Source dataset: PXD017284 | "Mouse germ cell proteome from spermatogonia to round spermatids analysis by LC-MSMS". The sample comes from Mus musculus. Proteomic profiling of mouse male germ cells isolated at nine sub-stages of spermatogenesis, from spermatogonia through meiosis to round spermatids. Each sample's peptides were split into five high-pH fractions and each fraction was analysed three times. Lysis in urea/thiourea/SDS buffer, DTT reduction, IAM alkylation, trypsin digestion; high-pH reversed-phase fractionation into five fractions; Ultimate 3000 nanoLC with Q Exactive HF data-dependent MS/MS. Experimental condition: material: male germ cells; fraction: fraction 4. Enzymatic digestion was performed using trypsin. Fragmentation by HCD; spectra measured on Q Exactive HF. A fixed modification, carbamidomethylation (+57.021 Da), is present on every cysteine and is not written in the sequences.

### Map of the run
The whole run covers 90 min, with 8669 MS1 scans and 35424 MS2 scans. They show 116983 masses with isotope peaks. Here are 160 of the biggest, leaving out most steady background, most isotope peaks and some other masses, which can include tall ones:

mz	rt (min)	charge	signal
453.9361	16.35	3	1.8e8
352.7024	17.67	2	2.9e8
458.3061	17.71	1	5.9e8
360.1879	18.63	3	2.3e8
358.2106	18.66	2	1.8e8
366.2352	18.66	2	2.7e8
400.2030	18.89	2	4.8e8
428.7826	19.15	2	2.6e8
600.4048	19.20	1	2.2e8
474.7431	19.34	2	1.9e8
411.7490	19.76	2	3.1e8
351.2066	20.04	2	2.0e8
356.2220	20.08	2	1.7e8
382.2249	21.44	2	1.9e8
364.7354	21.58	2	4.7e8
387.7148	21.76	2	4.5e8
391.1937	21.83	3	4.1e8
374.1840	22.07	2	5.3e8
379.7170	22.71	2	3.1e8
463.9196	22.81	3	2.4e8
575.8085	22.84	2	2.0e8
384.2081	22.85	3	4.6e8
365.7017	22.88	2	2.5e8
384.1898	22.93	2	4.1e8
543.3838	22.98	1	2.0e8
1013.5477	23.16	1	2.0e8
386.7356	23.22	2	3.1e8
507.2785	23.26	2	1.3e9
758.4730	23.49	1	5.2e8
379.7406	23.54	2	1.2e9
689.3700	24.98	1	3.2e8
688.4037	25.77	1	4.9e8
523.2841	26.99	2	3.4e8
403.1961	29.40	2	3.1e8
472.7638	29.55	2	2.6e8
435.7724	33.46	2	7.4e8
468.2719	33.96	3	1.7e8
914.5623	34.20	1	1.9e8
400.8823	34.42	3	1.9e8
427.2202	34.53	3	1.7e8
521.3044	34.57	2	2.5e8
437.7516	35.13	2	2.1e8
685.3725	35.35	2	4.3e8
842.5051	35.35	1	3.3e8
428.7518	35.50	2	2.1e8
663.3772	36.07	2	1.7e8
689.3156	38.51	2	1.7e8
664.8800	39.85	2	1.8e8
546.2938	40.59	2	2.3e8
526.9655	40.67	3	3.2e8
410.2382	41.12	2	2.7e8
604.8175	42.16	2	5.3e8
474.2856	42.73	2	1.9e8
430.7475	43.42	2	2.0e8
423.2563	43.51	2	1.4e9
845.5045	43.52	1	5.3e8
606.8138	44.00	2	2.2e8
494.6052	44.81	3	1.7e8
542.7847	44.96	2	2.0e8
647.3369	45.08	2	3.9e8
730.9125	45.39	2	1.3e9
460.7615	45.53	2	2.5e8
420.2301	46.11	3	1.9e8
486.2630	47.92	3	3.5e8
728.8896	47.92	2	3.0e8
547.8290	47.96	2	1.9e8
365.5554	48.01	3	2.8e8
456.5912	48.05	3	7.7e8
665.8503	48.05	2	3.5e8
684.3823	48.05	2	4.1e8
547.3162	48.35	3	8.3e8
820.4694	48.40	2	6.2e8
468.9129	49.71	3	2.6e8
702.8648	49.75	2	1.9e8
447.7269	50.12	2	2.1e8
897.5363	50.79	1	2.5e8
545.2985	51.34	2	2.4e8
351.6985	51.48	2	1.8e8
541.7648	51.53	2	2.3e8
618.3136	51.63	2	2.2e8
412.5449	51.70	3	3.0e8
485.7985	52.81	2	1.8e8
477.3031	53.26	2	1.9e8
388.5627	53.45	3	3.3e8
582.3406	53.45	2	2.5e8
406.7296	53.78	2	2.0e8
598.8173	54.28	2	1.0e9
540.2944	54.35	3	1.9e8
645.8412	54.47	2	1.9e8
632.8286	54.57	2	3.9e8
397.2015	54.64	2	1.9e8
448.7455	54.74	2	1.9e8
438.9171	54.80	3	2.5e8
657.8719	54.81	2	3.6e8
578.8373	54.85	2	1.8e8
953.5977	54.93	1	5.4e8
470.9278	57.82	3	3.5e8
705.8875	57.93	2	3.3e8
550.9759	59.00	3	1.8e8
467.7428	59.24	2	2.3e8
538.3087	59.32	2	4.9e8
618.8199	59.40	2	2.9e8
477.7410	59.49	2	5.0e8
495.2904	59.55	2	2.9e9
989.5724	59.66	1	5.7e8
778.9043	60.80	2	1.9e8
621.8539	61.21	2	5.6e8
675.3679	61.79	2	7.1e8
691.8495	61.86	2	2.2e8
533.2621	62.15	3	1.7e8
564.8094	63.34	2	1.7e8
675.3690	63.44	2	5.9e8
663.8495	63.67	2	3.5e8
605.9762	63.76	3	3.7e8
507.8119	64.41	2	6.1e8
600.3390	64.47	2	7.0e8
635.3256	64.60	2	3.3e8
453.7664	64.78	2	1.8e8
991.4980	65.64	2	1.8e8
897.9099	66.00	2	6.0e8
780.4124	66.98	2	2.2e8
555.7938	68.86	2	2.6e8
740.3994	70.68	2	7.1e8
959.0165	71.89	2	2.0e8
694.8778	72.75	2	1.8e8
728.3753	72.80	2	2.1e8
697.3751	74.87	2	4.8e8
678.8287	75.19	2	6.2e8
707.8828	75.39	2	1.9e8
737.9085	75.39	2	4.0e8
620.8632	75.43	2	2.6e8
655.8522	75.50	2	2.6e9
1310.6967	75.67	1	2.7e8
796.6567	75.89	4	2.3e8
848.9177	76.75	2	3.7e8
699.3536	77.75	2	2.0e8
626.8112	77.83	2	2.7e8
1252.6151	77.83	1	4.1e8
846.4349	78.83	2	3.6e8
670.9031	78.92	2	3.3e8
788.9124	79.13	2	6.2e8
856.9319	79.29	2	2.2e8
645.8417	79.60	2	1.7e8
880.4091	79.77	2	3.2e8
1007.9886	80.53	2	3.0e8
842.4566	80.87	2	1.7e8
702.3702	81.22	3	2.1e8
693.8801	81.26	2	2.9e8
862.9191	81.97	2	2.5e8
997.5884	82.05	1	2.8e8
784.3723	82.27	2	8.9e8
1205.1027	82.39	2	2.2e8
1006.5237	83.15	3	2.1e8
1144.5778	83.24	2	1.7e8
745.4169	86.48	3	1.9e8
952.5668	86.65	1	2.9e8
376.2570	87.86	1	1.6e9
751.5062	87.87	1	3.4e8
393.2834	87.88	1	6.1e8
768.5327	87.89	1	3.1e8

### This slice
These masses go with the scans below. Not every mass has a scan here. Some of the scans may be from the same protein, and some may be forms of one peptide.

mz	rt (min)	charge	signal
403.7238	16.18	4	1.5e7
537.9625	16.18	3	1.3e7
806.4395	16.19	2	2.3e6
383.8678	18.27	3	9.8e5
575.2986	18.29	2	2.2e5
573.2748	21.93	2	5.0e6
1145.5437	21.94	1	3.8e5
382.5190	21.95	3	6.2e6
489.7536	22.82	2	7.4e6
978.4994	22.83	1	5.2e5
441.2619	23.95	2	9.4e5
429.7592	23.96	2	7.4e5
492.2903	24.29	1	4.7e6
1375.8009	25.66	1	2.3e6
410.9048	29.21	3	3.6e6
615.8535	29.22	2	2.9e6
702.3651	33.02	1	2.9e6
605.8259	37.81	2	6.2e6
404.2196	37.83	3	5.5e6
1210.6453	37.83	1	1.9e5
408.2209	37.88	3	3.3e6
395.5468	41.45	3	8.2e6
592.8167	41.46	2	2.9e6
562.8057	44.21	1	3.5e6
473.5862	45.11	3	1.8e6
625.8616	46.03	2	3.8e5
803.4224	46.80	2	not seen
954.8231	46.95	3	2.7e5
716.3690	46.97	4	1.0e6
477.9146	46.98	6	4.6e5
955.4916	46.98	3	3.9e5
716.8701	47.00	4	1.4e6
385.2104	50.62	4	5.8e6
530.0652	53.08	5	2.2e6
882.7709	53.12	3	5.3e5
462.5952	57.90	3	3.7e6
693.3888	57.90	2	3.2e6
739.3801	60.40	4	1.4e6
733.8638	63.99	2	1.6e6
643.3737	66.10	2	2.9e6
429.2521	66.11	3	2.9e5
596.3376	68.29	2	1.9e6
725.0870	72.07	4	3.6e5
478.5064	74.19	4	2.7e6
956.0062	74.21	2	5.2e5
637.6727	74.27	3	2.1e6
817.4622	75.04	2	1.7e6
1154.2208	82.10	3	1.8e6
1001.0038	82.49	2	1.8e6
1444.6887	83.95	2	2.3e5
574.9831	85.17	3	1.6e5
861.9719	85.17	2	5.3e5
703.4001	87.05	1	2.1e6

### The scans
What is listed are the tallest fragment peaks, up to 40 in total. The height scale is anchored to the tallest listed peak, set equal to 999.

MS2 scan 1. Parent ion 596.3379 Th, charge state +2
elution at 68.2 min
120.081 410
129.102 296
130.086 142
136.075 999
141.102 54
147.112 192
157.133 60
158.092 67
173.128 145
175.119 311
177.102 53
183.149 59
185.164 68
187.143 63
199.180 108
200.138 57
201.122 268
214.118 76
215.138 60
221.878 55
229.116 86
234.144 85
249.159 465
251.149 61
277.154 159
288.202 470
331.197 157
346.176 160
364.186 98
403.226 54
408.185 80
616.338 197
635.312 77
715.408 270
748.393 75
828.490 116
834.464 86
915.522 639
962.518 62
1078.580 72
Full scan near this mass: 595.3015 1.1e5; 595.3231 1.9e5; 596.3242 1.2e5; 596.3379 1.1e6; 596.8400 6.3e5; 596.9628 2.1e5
Candidate: LYSLVNVDLR (prob. 0.99)
Protein: Nischarin (Nisch, Q80TM9)
Annotated peaks: imm Y 136.075, y1-17 158.092, internal SL-28 173.128, y1 175.119, internal SL 201.122, internal VN 214.118, internal DL 229.116, a2 249.159, b2 277.154, y2 288.202, b3-18 346.176, b3 364.186, y3 403.226, y5 616.338, y6 715.408, y7 828.490, y8 915.522, y9 1078.580

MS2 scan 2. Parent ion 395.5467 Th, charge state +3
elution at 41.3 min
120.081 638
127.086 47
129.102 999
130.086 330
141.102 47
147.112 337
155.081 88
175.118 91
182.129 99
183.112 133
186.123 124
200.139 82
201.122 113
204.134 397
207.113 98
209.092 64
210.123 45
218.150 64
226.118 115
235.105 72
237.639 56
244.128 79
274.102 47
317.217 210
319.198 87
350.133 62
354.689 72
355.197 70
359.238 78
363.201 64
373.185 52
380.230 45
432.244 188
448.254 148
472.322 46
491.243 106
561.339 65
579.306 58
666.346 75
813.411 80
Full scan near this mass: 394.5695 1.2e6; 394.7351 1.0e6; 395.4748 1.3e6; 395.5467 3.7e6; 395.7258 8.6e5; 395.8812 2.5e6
Candidate: KDKFSFDLGK (prob. 0.99)
Protein: Peptidyl-prolyl cis-trans isomerase FKBP4 (Fkbp4, P30416)
Annotated peaks: imm F 120.081, y1-18 129.102, y1-17 130.086, y1 147.112, y2-18 186.123, y2 204.134, internal FS-28 207.113, b2-18 226.118, internal FS 235.105, b2 244.128, y3 317.217, internal SFD 350.133, b3-17 355.197, internal KFS 363.201, y4 432.244, y5 579.306, y6 666.346, y7 813.411

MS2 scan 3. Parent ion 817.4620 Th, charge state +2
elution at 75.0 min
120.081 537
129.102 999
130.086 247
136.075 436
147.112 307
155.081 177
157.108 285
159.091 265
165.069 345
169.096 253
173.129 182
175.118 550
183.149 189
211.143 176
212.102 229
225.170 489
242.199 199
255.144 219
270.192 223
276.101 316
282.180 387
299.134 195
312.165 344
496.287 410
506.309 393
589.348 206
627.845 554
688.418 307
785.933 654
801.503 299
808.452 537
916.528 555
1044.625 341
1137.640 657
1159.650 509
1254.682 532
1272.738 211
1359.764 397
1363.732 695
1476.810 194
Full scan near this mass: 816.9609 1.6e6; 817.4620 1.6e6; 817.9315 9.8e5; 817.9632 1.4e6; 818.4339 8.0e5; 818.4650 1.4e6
Candidate: RIPEPELWLAVGPR selected as M+1 (prob. 0.85)
Protein: L-fucose kinase (Fcsk, Q7TMC8)
Annotated peaks: y1-18 157.108, imm W 159.091, y1 175.118, a2 242.199, y2-17 255.144, b2 270.192, y3-17 312.165, b4 496.287, parent-17(2+) 808.452, y10 1137.640, y12 1363.732, y13 1476.810

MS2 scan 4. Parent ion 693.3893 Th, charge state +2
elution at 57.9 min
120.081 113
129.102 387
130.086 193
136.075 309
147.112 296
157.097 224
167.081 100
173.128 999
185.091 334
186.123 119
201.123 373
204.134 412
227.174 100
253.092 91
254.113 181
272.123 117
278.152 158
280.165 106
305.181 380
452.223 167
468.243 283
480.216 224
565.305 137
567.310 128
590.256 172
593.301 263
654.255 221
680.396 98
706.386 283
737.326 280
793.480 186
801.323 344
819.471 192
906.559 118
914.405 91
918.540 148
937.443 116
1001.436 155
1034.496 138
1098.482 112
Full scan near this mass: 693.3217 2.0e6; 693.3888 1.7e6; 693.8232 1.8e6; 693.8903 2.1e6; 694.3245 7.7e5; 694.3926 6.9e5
Candidate: INDHLLLVYTGK (prob. 0.99)
Protein: L-fucose kinase (Fcsk, Q7TMC8)
Annotated peaks: y1-18 129.102, y1-17 130.086, imm Y 136.075, y1 147.112, y2-18 186.123, y2 204.134, y3 305.181, a4 452.223, y4 468.243, b4 480.216, a5 565.305, y5 567.310, b5 593.301, y6 680.396, b6 706.386, y7 793.480, b7 819.471, y8 906.559, b8 918.540

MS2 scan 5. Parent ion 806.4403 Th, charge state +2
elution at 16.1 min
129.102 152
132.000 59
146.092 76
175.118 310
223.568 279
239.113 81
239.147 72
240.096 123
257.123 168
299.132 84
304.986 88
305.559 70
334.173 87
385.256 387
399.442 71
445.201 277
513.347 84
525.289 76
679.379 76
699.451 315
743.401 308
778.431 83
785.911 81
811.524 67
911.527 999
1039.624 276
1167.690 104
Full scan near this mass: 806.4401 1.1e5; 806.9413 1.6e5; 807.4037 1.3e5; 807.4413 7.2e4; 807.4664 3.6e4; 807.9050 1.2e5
Candidate: STQQQKPDSVKPLR (prob. 0.99)
Protein: Proliferation marker protein Ki-67 (Mki67, E9PVX6)
Annotated peaks: y1 175.118, internal QQ 257.123, b3-18 299.132, y3 385.256, b4 445.201, y4 513.347, y6 699.451, y8 911.527, y9 1039.624, y10 1167.690

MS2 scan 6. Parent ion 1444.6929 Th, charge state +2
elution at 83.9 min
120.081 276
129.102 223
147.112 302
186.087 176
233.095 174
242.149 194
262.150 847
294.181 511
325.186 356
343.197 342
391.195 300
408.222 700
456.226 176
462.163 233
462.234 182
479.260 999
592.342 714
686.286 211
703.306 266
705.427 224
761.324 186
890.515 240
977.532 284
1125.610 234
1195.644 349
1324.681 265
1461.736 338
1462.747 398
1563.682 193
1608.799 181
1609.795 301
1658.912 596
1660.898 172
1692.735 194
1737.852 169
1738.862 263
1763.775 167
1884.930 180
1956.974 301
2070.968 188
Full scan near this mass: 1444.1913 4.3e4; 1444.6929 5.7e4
Candidate: AGLTMNDIDAFEFHEAFSGQILANFK selected as M+2 (prob. 0.98)
Protein: Trifunctional enzyme subunit beta, mitochondrial (Hadhb, Q99JY0)
Annotated peaks: imm F 120.081, y1-18 129.102, y1 147.112, internal GQ 186.087, internal TM 233.095, b3 242.149, y2 294.181, b4-18 325.186, b4 343.197, y3-17 391.195, y3 408.222, b5-18 456.226, internal TMND 462.163, y4-17 462.234, y4 479.260, y5 592.342, b7-17 686.286, b7 703.306, y6 705.427, y8 890.515, y9 977.532, y11 1195.644, y12 1324.681, y13 1461.736, y13 isotope 1462.747, y14 1608.799, y14 isotope 1609.795, y15 1737.852, y15 isotope 1738.862, y16 1884.930, y18 2070.968

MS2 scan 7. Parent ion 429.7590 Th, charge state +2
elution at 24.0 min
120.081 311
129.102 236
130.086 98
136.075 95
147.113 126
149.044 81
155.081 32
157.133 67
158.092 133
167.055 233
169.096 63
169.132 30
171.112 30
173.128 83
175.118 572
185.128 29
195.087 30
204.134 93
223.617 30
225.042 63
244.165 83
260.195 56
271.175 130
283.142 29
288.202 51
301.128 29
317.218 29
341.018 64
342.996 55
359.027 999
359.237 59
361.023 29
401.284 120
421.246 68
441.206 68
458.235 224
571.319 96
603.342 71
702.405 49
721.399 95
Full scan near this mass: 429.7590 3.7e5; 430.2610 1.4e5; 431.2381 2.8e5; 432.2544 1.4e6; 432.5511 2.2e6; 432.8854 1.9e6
Candidate: RVSDILR (prob. 0.99)
Protein: U3 small nucleolar ribonucleoprotein protein IMP4 (Imp4, Q8VHZ7)
Annotated peaks: y1-17 158.092, y1 175.118, y2-17 271.175, y2 288.202, y3 401.284, parent-17(2+) 421.246, b4-17 441.206, b4 458.235, b5 571.319, y5 603.342, y6 702.405

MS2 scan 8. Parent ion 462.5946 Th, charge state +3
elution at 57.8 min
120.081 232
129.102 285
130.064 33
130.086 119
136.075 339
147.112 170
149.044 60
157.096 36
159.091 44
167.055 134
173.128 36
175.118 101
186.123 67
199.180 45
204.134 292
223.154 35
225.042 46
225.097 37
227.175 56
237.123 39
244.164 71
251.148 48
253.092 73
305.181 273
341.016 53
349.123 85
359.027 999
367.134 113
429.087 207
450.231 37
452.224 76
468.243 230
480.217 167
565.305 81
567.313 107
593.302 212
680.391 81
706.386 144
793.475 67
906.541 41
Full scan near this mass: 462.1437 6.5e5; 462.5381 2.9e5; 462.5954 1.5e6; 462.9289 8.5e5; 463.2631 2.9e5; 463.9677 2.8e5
Same neutral mass as scan 4, in a different charge state and at about the same time. Shared peaks include that scan's b6, y1, y2, y3, y4, y5, y6 and y7.
Candidate: INDHLLLVYTGK (prob. 0.99)
Protein: L-fucose kinase (Fcsk, Q7TMC8)
Annotated peaks: y1-18 129.102, y1-17 130.086, imm Y 136.075, y1 147.112, y2-18 186.123, internal LL-28 199.180, y2 204.134, internal HL-28 223.154, internal DH-28 225.097, internal LL 227.175, internal HL 251.148, internal DH 253.092, y3 305.181, internal NDH 367.134, y4-18 450.231, a4 452.224, y4 468.243, b4 480.217, a5 565.305, y5 567.313, b5 593.302, y6 680.391, b6 706.386, y7 793.475

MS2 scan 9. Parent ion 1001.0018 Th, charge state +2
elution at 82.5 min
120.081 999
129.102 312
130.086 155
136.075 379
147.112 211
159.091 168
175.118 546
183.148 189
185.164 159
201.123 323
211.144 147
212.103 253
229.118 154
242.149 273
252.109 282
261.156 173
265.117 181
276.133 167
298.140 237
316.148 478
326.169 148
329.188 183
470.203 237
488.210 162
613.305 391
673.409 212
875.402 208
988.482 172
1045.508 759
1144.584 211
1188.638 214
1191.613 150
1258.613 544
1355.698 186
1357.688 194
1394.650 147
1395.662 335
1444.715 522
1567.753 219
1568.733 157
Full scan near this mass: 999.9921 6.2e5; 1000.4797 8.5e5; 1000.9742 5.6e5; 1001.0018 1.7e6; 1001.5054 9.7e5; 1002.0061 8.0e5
Candidate: LSDLQSVNVGLFDQYFR (prob. 0.99)
Protein: Nischarin (Nisch, Q80TM9)
Annotated peaks: imm F 120.081, imm Y 136.075, y1 175.118, b2 201.123, internal DL 229.118, internal LQ 242.149, b3-18 298.140, b3 316.148, y4 613.305, y6 875.402, y7 988.482, y8 1045.508, y9 1144.584, y10 1258.613, y11 1357.688, y12 1444.715

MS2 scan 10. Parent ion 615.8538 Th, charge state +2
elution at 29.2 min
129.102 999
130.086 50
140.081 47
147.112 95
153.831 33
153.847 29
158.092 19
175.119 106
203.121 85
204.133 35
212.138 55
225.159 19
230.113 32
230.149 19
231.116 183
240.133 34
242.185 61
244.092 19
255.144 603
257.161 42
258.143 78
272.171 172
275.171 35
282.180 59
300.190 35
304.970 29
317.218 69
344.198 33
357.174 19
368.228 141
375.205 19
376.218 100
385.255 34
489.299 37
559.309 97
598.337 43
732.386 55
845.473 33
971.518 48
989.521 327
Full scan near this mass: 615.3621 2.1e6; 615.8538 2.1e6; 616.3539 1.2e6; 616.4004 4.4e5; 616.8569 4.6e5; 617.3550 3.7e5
Candidate: LKGSINELTQK (prob. 0.99)
Protein: Early endosome antigen 1 (Eea1, Q8BL66)
Annotated peaks: y1-18 129.102, y1-17 130.086, y1 147.112, b2-17 225.159, b2 242.185, y2-18 257.161, y2-17 258.143, y2 275.171, b3-17 282.180, internal INE 357.174, b4-18 368.228, y3 376.218, y4 489.299, y10(2+) 559.309, y6 732.386, y7 845.473, y9-18 971.518, y9 989.521

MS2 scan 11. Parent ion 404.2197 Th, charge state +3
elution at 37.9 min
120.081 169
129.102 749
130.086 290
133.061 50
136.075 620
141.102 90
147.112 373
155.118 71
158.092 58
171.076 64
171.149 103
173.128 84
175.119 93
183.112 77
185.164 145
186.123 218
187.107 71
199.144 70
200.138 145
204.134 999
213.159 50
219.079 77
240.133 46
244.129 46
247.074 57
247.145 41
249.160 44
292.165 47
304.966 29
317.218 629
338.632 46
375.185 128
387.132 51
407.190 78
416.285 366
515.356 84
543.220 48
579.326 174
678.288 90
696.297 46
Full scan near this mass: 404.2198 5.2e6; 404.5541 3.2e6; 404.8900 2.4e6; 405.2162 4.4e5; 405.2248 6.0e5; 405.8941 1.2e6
Candidate: YKDMGTVVLGK (prob. 0.99)
Protein: Eukaryotic peptide chain release factor GTP-binding subunit ERF3A (Gspt1, Q8R050) (or a close relative)
Annotated peaks: y1-18 129.102, y1-17 130.086, imm Y 136.075, y1 147.112, internal VV-28 171.149, internal VL-28 185.164, y2-18 186.123, y2-17 187.107, internal VV 199.144, y2 204.134, internal VL 213.159, internal DM-28 219.079, internal KD 244.129, internal DM 247.074, b2 292.165, y3 317.218, b3 407.190, y4 416.285, y5 515.356, b6-18 678.288, b6 696.297

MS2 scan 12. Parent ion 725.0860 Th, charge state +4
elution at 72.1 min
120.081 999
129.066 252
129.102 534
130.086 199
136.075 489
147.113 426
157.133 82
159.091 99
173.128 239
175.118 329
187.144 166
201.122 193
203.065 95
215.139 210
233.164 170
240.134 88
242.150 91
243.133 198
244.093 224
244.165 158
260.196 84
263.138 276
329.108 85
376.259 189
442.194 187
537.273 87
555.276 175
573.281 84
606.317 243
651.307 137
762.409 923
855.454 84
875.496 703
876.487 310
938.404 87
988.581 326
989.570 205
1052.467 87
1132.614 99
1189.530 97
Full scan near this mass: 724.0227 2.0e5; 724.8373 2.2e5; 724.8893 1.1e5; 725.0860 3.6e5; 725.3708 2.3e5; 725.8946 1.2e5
Candidate: AGDPFSHAISATFIQYHNSAEGSSCLK selected as M+2 (prob. 0.85)
Protein: SPT3, SAGA and STAGA complex component (Supt3, B0QZW4)
Annotated peaks: imm F 120.081, b2 129.066, y1-18 129.102, y1-17 130.086, imm Y 136.075, y1 147.113, b3 244.093, y2 260.196, y6 651.307, y10 1052.467, y11 1189.530

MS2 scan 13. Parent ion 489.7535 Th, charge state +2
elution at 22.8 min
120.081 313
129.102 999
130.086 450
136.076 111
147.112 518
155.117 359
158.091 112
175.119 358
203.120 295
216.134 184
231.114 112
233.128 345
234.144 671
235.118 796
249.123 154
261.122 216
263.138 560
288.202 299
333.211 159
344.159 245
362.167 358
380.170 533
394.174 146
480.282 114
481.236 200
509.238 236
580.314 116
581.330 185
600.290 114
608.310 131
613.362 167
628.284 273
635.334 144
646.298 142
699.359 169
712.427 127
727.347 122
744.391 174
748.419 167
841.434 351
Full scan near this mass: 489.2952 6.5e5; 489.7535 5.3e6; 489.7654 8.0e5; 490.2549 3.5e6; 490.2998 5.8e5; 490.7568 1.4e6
Candidate: HPYTFVSK (prob. 0.99)
Protein: PACRG-like protein (Pacrgl, Q9D3X5)
Annotated peaks: imm F 120.081, y1-18 129.102, y1-17 130.086, imm Y 136.076, y1 147.112, y2-18 216.134, internal TF-18 231.114, internal PY-28 233.128, y2 234.144, b2 235.118, internal TF 249.123, internal PY 261.122, y3 333.211, b3-18 380.170, y4 480.282, parent-17(2+) 481.236, internal PYTF 509.238, y5 581.330, internal PYTFV 608.310, b5-18 628.284, b5 646.298, b6-18 727.347, y6 744.391, y7 841.434

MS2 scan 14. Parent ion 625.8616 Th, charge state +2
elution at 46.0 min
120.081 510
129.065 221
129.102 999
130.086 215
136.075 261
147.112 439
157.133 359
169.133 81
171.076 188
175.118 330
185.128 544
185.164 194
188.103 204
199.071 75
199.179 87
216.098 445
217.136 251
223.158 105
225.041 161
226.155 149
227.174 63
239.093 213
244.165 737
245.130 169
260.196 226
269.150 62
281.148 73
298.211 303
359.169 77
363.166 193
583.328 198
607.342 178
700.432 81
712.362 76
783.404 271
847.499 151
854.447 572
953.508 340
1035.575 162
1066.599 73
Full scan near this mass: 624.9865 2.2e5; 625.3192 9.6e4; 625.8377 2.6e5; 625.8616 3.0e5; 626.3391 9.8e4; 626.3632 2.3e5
Candidate: ALLVAAEHLSAR (prob. 0.99)
Protein: L-fucose kinase (Fcsk, Q7TMC8)
Annotated peaks: a2 157.133, y1 175.118, b2 185.128, b3 298.211, y5 583.328, y6 712.362, y7 783.404, y8 854.447, y9 953.508, y10 1066.599

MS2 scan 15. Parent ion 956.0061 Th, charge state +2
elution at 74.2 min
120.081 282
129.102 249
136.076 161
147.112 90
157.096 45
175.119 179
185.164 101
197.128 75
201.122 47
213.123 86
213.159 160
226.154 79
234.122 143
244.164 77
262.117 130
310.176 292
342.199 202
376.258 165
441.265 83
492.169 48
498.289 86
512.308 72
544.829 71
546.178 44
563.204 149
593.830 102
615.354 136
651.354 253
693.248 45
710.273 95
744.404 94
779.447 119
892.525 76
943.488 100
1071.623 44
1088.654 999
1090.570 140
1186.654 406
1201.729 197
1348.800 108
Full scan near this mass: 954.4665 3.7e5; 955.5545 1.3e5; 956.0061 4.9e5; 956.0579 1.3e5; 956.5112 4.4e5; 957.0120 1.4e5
Candidate: NFDDAFLPVLKPHLER (prob. 0.99)
Protein: Proteasome activator complex subunit 4 (Psme4, Q5SSW2)
Annotated peaks: imm F 120.081, y1 175.119, internal VL-28 185.164, internal PV 197.128, internal VL 213.159, internal KP 226.154, a2 234.122, b2 262.117, b4 492.169, y9(2+) 544.829, b5-17 546.178, b5 563.204, y5 651.354, b6-17 693.248, b6 710.273, y6 779.447, y7 892.525, y9-17 1071.623, y9 1088.654, y10 1201.729, y11 1348.800

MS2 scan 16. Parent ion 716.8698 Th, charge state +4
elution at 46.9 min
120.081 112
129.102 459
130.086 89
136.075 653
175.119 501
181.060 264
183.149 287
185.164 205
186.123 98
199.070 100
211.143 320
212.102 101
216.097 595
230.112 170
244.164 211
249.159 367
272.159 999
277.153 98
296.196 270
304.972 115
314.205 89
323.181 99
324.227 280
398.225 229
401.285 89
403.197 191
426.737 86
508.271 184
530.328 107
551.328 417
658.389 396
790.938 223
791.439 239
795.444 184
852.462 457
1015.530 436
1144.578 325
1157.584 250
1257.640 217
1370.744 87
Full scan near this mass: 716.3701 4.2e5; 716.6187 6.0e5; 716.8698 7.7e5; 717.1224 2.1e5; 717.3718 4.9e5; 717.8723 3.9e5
Candidate: SQQTYHSQHGKPLLLEYGHQELLR selected as M+2 (prob. 0.99)
Protein: Galactose-1-phosphate uridylyltransferase (Galt, Q03249)
Annotated peaks: imm Y 136.075, y1 175.119, internal PL-28 183.149, internal GK 186.123, b2-17 199.070, internal PL 211.143, internal QT-18 212.102, b2 216.097, internal QT 230.112, internal HGK 323.181, internal PLL 324.227, y6(2+) 398.225, y3 401.285, y7(2+) 426.737, y8(2+) 508.271, y4 530.328, y5 658.389, y13(2+) 790.938, y13(2+) isotope 791.439, y6 795.444, y7 852.462, y8 1015.530, y9 1144.578, y10 1257.640, y11 1370.744

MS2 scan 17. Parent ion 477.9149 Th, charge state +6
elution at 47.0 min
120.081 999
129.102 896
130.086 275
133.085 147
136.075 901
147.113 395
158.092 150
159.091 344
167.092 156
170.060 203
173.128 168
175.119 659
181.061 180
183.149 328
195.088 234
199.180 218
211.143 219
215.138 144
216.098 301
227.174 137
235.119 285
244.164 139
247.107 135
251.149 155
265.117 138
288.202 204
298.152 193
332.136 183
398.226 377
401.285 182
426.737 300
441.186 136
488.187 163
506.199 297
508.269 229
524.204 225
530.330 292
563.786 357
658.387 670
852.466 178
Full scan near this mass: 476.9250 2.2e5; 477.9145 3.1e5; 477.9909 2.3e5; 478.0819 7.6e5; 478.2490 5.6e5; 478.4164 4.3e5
Candidate: SQQTYHSQHGKPLLLEYGHQELLR (prob. 0.90)
Protein: Galactose-1-phosphate uridylyltransferase (Galt, Q03249)
Annotated peaks: imm Y 136.075, y1-17 158.092, internal HG-28 167.092, y1 175.119, internal PL-28 183.149, internal HG 195.088, internal LL-28 199.180, internal PL 211.143, b2 216.098, internal LL 227.174, internal TY-18 247.107, internal TY 265.117, y2 288.202, y6(2+) 398.226, y3 401.285, y7(2+) 426.737, y8(2+) 508.269, y4 530.330, y9-18(2+) 563.786, y5 658.387, y7 852.466

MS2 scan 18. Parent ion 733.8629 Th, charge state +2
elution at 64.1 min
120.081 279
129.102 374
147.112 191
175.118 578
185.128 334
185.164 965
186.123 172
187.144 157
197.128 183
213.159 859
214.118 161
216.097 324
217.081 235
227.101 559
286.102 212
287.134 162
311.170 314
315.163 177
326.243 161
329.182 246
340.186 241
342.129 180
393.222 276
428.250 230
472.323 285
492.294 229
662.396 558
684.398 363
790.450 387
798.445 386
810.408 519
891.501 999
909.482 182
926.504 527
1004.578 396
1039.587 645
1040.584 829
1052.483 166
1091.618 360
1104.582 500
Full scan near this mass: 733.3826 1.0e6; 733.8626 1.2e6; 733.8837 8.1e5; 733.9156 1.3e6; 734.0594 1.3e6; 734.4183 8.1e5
Candidate: DGVSQAVPAFGFGSK (prob. 0.60)
Protein: Nucleoporin NUP42 (Nup42, Q8CIC2), if the peptide is right
Annotated peaks: imm F 120.081, y1-18 129.102, y1 147.112, y8 810.408, y9 909.482

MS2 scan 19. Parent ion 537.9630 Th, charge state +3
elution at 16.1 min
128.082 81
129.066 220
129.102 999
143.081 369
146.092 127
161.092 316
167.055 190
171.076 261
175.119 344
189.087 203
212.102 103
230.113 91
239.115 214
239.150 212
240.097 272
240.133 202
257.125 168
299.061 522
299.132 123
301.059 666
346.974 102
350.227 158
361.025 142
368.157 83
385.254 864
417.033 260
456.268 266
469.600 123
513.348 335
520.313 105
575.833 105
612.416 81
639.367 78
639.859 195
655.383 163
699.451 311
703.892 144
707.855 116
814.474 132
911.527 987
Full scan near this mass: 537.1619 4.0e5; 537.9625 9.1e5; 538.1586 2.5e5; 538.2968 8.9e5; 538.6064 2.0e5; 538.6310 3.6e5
The same neutral mass as scan 5, in a different charge state and at about the same time. The peaks in common include that scan's y1, y3, y4, y6 and y8.
Candidate: STQQQKPDSVKPLR (prob. 0.99)
Protein: Proliferation marker protein Ki-67 (Mki67, E9PVX6)
Annotated peaks: a2 161.092, b2-18 171.076, y1 175.119, b2 189.087, internal TQ-18 212.102, internal TQ 230.113, internal QQ 257.125, b3-18 299.132, y6(2+) 350.227, y3 385.254, y8(2+) 456.268, y4 513.348, y9(2+) 520.313, y10-17(2+) 575.833, y5 612.416, y11-18(2+) 639.367, y11-17(2+) 639.859, y6 699.451, y12-17(2+) 703.892, y7 814.474, y8 911.527

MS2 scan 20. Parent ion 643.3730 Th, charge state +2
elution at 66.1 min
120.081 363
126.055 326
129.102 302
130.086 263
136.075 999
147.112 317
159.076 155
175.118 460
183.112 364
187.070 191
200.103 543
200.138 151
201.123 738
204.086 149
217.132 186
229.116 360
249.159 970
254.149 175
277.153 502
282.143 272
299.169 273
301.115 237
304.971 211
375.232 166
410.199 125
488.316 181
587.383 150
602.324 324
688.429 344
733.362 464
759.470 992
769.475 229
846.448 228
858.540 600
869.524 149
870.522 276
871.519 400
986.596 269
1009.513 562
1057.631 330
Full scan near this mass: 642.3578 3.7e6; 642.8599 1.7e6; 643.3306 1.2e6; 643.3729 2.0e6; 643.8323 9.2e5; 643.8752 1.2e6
Candidate: EVAQVATVLSLR (prob. 0.99)
Protein: Optic atrophy 3 (Opa3, A0A0U1RPB1)
Annotated peaks: y1 175.118, a2 201.123, b2 229.116, b3-18 282.143, internal VAQ 299.169, y3 375.232, b4-18 410.199, y4 488.316, y5 587.383, y6 688.429, y7 759.470, y8 858.540, y9 986.596, y10 1057.631

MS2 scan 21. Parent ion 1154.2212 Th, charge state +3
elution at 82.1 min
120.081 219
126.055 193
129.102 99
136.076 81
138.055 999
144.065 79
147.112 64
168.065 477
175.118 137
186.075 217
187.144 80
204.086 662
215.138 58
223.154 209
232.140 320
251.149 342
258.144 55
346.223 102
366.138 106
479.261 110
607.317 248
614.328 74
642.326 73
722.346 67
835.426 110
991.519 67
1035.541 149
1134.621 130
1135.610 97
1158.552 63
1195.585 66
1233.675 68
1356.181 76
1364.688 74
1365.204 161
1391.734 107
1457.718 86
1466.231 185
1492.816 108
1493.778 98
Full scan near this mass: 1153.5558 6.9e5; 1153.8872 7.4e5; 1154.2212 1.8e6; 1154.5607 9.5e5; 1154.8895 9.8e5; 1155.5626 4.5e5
Candidate: HLLDYIN[+730.2644]ETHTGTVVTVLDLFDGR selected as M+2 (prob. 0.90)
Protein: Lysosomal thioesterase PPT2 (Ppt2, O35448)
Annotated peaks: imm F 120.081, imm Y 136.076, HexNAc fragment oxonium 138.055, HexNAc fragment oxonium 144.065, HexNAc-2H2O oxonium 168.065, y1 175.118, HexNAc-H2O oxonium 186.075, HexNAc oxonium 204.086, a2 223.154, y2 232.140, b2 251.149, internal GTV 258.144, b3-18 346.223, HexHexNAc oxonium 366.138, b4 479.261, y5 607.317, a5 614.328, b5 642.326, y6 722.346, y7 835.426, y9 1035.541, y10 1134.621, y11 1233.675, Y0(2+) 1364.688, y13 1391.734, Y1(2+) 1466.231, y14 1492.816

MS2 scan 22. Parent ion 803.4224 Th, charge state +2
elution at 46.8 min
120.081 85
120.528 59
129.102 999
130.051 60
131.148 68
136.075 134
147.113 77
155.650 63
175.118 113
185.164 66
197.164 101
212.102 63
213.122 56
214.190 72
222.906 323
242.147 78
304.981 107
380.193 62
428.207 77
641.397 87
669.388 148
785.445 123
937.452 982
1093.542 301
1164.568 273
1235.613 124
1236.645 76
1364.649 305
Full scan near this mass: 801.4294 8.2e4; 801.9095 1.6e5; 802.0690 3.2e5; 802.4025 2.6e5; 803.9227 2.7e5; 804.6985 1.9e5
Candidate: KIEAAGVPTTGQFMR (prob. 0.90)
Protein: BRCA2-interacting transcriptional repressor EMSY (Emsy, Q8BMB0)
Annotated peaks: imm F 120.081, y1 175.118, a2 214.190, a7 641.397, b7 669.388, y8 937.452, y10 1093.542, y11 1164.568, y12 1235.613, y13 1364.649

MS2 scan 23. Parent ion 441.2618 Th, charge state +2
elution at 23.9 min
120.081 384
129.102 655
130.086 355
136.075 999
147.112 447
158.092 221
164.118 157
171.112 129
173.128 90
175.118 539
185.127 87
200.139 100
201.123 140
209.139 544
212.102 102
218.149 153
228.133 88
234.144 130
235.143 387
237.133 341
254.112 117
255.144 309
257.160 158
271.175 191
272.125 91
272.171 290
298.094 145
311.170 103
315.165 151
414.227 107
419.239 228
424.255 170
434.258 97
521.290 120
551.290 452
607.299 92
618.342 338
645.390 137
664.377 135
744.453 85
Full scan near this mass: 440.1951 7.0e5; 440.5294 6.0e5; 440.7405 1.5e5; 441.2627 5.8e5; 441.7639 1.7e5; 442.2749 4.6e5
Candidate: HVSLNLAK (prob. 0.99)
Protein: Outer kinetochore KNL1 complex subunit KNL1 (Knl1, Q66JQ7)
Annotated peaks: y1-18 129.102, y1-17 130.086, y1 147.112, y2-18 200.139, y2-17 201.123, a2 209.139, y2 218.149, b2 237.133, internal SLN 315.165, b4-18 419.239, b5 551.290, y6 645.390, b6 664.377, y7 744.453

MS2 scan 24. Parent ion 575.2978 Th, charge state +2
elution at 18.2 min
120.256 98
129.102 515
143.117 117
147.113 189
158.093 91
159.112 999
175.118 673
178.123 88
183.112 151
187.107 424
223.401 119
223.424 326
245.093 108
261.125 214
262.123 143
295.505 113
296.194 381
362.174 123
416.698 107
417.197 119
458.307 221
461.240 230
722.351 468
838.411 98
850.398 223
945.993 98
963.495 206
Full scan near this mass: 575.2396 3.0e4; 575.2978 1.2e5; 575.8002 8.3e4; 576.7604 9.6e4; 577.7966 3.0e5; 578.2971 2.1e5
Candidate: SVLQHCHLR (prob. 0.98)
Protein: L-fucose kinase (Fcsk, Q7TMC8)
Annotated peaks: y1-17 158.093, a2 159.112, y1 175.118, b2 187.107, y6-17(2+) 417.197, y5 722.351, y6 850.398, y7 963.495

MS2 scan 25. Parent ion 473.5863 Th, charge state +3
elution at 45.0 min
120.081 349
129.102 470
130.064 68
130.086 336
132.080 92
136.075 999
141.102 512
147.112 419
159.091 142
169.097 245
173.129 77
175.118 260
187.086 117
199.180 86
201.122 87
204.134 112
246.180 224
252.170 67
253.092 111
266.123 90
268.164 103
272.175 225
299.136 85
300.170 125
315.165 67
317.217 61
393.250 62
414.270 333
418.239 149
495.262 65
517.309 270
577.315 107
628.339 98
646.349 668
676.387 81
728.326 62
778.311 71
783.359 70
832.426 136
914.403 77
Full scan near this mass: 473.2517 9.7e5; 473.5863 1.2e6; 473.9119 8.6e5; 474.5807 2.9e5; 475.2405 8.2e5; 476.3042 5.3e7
Candidate: YYDHQALLPAVK selected as M+1 (prob. 0.90)
Protein: E3 ubiquitin-protein ligase RNF216 (Rnf216, P58283)
Annotated peaks: y1-18 129.102, y1-17 130.086, imm Y 136.075, y1 147.112, y2 246.180, internal PAV 268.164, a2 299.136, y3 317.217, y4 414.270, b6 778.311

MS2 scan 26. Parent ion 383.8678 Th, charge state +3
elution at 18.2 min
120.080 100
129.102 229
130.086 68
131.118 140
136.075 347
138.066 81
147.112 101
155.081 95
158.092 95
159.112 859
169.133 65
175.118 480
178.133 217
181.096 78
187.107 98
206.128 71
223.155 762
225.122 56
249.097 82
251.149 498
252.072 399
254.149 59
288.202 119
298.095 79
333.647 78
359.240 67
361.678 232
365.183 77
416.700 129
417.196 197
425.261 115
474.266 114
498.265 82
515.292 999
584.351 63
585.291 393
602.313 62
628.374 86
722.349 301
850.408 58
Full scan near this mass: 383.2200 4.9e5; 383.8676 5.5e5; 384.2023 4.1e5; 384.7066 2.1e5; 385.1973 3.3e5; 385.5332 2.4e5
Same neutral mass as scan 24, in a different charge state and at about the same time. Recurring here: that scan's b2, y1, y5 and y6.
Candidate: SVLQHCHLR (prob. 0.99)
Protein: L-fucose kinase (Fcsk, Q7TMC8)
Annotated peaks: y1-17 158.092, a2 159.112, y1 175.118, b2 187.107, y2 288.202, y5(2+) 361.678, y6-17(2+) 417.196, y3 425.261, y4 585.291, y5 722.349, y6 850.408

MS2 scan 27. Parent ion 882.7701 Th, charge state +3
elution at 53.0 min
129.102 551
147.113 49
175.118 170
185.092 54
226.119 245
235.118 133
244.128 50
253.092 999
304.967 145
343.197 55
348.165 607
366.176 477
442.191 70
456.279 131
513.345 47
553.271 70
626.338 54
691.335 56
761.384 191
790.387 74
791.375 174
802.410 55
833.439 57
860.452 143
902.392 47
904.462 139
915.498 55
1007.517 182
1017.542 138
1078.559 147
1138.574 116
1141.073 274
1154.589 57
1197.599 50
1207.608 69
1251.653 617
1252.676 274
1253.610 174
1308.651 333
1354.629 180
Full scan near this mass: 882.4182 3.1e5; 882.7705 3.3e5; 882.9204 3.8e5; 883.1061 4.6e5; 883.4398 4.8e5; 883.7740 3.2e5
Candidate: HDIPDLGTMSEAKPHLITHGFSSR (prob. 0.90)
Protein: U3 small nucleolar ribonucleoprotein protein IMP4 (Imp4, Q8VHZ7)
Annotated peaks: y1 175.118, internal PH 235.118, b2 253.092, b3-18 348.165, b3 366.176, y5 553.271, y11(2+) 626.338, b6 691.335, y7 791.375, y8 904.462, y9 1017.542, y21(2+) 1141.073, y10 1154.589, y22(2+) 1197.599, y11 1251.653

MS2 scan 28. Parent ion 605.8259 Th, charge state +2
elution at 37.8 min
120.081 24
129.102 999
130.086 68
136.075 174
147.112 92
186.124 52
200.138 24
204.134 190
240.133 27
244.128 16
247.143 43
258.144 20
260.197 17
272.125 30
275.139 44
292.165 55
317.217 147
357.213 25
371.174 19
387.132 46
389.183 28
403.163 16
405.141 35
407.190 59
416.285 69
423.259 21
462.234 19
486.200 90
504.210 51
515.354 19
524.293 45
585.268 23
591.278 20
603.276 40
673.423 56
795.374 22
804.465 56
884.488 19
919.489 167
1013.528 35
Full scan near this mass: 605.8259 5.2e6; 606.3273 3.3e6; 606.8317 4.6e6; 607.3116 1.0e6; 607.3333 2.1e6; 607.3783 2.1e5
The same neutral mass as scan 11, in a different charge state and at about the same time. Shared peaks include that scan's b2, b3, y1, y2, y3, y4 and y5.
Candidate: YKDMGTVVLGK (prob. 0.99)
Protein: Eukaryotic peptide chain release factor GTP-binding subunit ERF3A (Gspt1, Q8R050) (or a close relative)
Annotated peaks: y1-18 129.102, y1-17 130.086, imm Y 136.075, y1 147.112, y2-18 186.124, y2 204.134, internal GTV-18 240.133, internal KD 244.128, internal GTV 258.144, b2-17 275.139, b2 292.165, y3 317.217, internal GTVV 357.213, b3-18 389.183, internal DMGT 405.141, b3 407.190, y4 416.285, y5 515.354, y10(2+) 524.293, y7 673.423, b7 795.374, y8 804.465, y9 919.489

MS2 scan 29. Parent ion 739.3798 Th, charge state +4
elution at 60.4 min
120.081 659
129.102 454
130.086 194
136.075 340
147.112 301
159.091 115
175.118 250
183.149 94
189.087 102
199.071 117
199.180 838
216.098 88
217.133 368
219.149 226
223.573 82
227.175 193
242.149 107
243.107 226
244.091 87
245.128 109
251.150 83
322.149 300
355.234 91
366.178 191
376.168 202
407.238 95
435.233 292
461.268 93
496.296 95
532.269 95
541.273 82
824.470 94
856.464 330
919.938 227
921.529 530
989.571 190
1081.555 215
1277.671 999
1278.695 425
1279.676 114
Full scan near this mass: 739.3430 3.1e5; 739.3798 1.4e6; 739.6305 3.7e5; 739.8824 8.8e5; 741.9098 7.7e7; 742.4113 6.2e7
Candidate: LIQSTSEENQIPSHLPVCPSLQHIAR (prob. 0.90)
Protein: Nischarin (Nisch, Q80TM9)
Annotated peaks: y1 175.118, internal ST 189.087, a2 199.180, internal QS 216.098, b2 227.175, internal IQ 242.149, internal NQ 243.107, internal EN 244.091, internal HL 251.150, internal PSH 322.149, b3 355.234, internal IPSH 435.233, y8(2+) 461.268, y4 496.296, y9-18(2+) 532.269, y9(2+) 541.273, y7 824.470, y15(2+) 856.464, y8 921.529, y9 1081.555, y11 1277.671

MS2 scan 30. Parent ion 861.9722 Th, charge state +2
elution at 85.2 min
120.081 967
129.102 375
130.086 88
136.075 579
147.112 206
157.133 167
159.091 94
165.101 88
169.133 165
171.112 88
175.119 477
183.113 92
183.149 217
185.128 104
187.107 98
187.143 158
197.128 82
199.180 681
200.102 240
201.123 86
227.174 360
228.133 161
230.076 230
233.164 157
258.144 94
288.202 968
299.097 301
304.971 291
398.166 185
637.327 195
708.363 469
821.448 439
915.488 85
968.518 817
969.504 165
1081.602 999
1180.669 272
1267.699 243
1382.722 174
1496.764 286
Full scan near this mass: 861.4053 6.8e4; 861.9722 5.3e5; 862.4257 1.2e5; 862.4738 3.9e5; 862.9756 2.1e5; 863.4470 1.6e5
Candidate: LLNDSVLFLAAYDLR (prob. 0.99)
Protein: Tubulin-specific chaperone C (Tbcc, Q8VCN9)
Annotated peaks: imm F 120.081, imm Y 136.075, internal LA-28 157.133, y1 175.119, internal LA 185.128, internal SV 187.107, a2 199.180, b2 227.174, internal LN 228.133, internal ND 230.076, y2 288.202, y5 637.327, y6 708.363, y7 821.448, y8 968.518, y9 1081.602, y10 1180.669, y11 1267.699, y12 1382.722, y13 1496.764

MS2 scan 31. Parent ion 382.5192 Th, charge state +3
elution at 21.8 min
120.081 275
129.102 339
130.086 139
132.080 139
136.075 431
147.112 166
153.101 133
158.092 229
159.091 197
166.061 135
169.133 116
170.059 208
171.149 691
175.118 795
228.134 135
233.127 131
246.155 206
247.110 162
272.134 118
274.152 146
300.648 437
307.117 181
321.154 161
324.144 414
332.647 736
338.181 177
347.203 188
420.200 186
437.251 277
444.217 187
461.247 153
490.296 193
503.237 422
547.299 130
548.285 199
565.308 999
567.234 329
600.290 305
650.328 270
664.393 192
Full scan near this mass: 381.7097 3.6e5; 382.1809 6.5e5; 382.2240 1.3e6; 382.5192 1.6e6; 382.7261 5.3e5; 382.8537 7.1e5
Candidate: WHPYTNTAR (prob. 0.99)
Protein: U3 small nucleolar ribonucleoprotein protein IMP4 (Imp4, Q8VHZ7)
Annotated peaks: imm Y 136.075, y1-17 158.092, imm W 159.091, y1 175.118, y2 246.155, b2 324.144, y3 347.203, y4-17 444.217, y4 461.247

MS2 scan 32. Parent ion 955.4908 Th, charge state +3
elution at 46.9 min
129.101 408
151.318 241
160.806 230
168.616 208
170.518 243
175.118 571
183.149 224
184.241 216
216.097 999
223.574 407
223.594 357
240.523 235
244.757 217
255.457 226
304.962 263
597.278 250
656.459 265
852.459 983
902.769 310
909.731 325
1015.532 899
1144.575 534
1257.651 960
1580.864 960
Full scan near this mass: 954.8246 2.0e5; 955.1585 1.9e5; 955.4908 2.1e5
Candidate: SQQTYHSQHGKPLLLEYGHQELLR selected as M+2 (prob. 0.90)
Protein: Galactose-1-phosphate uridylyltransferase (Galt, Q03249)
Annotated peaks: y1 175.118, b2 216.097, y7 852.459, y8 1015.532, y9 1144.575, y10 1257.651, y13 1580.864

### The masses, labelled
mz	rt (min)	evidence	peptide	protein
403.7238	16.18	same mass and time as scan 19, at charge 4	STQQQKPDSVKPLR	Mki67
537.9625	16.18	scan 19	STQQQKPDSVKPLR	Mki67
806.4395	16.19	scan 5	STQQQKPDSVKPLR	Mki67
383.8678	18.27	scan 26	SVLQHCHLR	Fcsk
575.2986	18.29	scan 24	SVLQHCHLR	Fcsk
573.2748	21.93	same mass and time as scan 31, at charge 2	WHPYTNTAR	Imp4
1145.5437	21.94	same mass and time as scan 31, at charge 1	WHPYTNTAR	Imp4
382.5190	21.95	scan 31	WHPYTNTAR	Imp4
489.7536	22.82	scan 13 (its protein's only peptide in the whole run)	HPYTFVSK	Pacrgl (rests on one peptide)
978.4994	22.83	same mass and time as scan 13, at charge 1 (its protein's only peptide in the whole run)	HPYTFVSK	Pacrgl (rests on one peptide)
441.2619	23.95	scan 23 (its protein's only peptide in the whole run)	HVSLNLAK	Knl1 (rests on one peptide)
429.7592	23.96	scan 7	RVSDILR	Imp4
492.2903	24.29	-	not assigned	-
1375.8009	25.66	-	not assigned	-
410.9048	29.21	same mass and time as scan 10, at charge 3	LKGSINELTQK	Eea1
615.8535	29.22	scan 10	LKGSINELTQK	Eea1
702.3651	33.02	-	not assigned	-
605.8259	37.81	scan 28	YKDMGTVVLGK	Gspt1 (or a close relative)
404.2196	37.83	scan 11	YKDMGTVVLGK	Gspt1 (or a close relative)
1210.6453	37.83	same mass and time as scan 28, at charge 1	YKDMGTVVLGK	Gspt1 (or a close relative)
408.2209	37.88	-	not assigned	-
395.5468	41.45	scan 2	KDKFSFDLGK	Fkbp4
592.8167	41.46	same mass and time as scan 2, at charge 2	KDKFSFDLGK	Fkbp4
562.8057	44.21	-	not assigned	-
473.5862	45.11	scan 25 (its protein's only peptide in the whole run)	YYDHQALLPAVK selected as M+1	Rnf216 (rests on one peptide)
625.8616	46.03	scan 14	ALLVAAEHLSAR	Fcsk
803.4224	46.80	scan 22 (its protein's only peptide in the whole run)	KIEAAGVPTTGQFMR	Emsy (rests on one peptide)
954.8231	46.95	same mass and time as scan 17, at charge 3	SQQTYHSQHGKPLLLEYGHQELLR	Galt
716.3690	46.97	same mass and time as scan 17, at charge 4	SQQTYHSQHGKPLLLEYGHQELLR	Galt
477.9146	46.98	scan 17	SQQTYHSQHGKPLLLEYGHQELLR	Galt
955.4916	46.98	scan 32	SQQTYHSQHGKPLLLEYGHQELLR selected as M+2	Galt
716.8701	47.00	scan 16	SQQTYHSQHGKPLLLEYGHQELLR selected as M+2	Galt
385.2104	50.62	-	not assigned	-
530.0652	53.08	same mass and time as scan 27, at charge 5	HDIPDLGTMSEAKPHLITHGFSSR	Imp4
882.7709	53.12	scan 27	HDIPDLGTMSEAKPHLITHGFSSR	Imp4
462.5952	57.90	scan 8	INDHLLLVYTGK	Fcsk
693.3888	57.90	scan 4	INDHLLLVYTGK	Fcsk
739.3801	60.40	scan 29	LIQSTSEENQIPSHLPVCPSLQHIAR	Nisch
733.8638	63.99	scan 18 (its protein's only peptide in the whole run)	DGVSQAVPAFGFGSK (uncertain)	Nup42, if the peptide is right (rests on one peptide)
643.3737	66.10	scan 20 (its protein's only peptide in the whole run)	EVAQVATVLSLR	Opa3 (rests on one peptide)
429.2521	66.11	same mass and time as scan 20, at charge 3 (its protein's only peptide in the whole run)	EVAQVATVLSLR	Opa3 (rests on one peptide)
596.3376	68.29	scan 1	LYSLVNVDLR	Nisch
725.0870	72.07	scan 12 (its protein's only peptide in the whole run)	AGDPFSHAISATFIQYHNSAEGSSCLK selected as M+2	Supt3 (rests on one peptide)
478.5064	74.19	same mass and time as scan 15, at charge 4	NFDDAFLPVLKPHLER	Psme4
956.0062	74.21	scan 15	NFDDAFLPVLKPHLER	Psme4
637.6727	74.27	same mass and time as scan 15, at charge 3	NFDDAFLPVLKPHLER	Psme4
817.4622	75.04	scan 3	RIPEPELWLAVGPR selected as M+1	Fcsk
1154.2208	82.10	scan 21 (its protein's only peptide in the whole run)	HLLDYIN[+730.2644]ETHTGTVVTVLDLFDGR selected as M+2	Ppt2 (rests on one peptide)
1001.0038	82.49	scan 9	LSDLQSVNVGLFDQYFR	Nisch
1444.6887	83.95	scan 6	AGLTMNDIDAFEFHEAFSGQILANFK selected as M+2	Hadhb
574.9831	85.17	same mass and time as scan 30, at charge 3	LLNDSVLFLAAYDLR	Tbcc
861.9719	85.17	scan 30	LLNDSVLFLAAYDLR	Tbcc
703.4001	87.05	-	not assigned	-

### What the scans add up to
- Scans 1, 9 and 29: 3 peptides of Nischarin (Nisch, Q80TM9). These scans cover residues 378-387, 1200-1225 and 1318-1334 of its 1593 residues.
- Scans 3, 4, 8, 14, 24 and 26: 4 peptides of L-fucose kinase (Fcsk, Q7TMC8). These scans cover residues 63-74, 382-390, 754-767 and 923-934 of its 1090 residues.
- Scans 7, 27 and 31: 3 peptides of U3 small nucleolar ribonucleoprotein protein IMP4 (Imp4, Q8VHZ7). These scans cover residues 171-194, 198-204 and 275-283 of its 291 residues.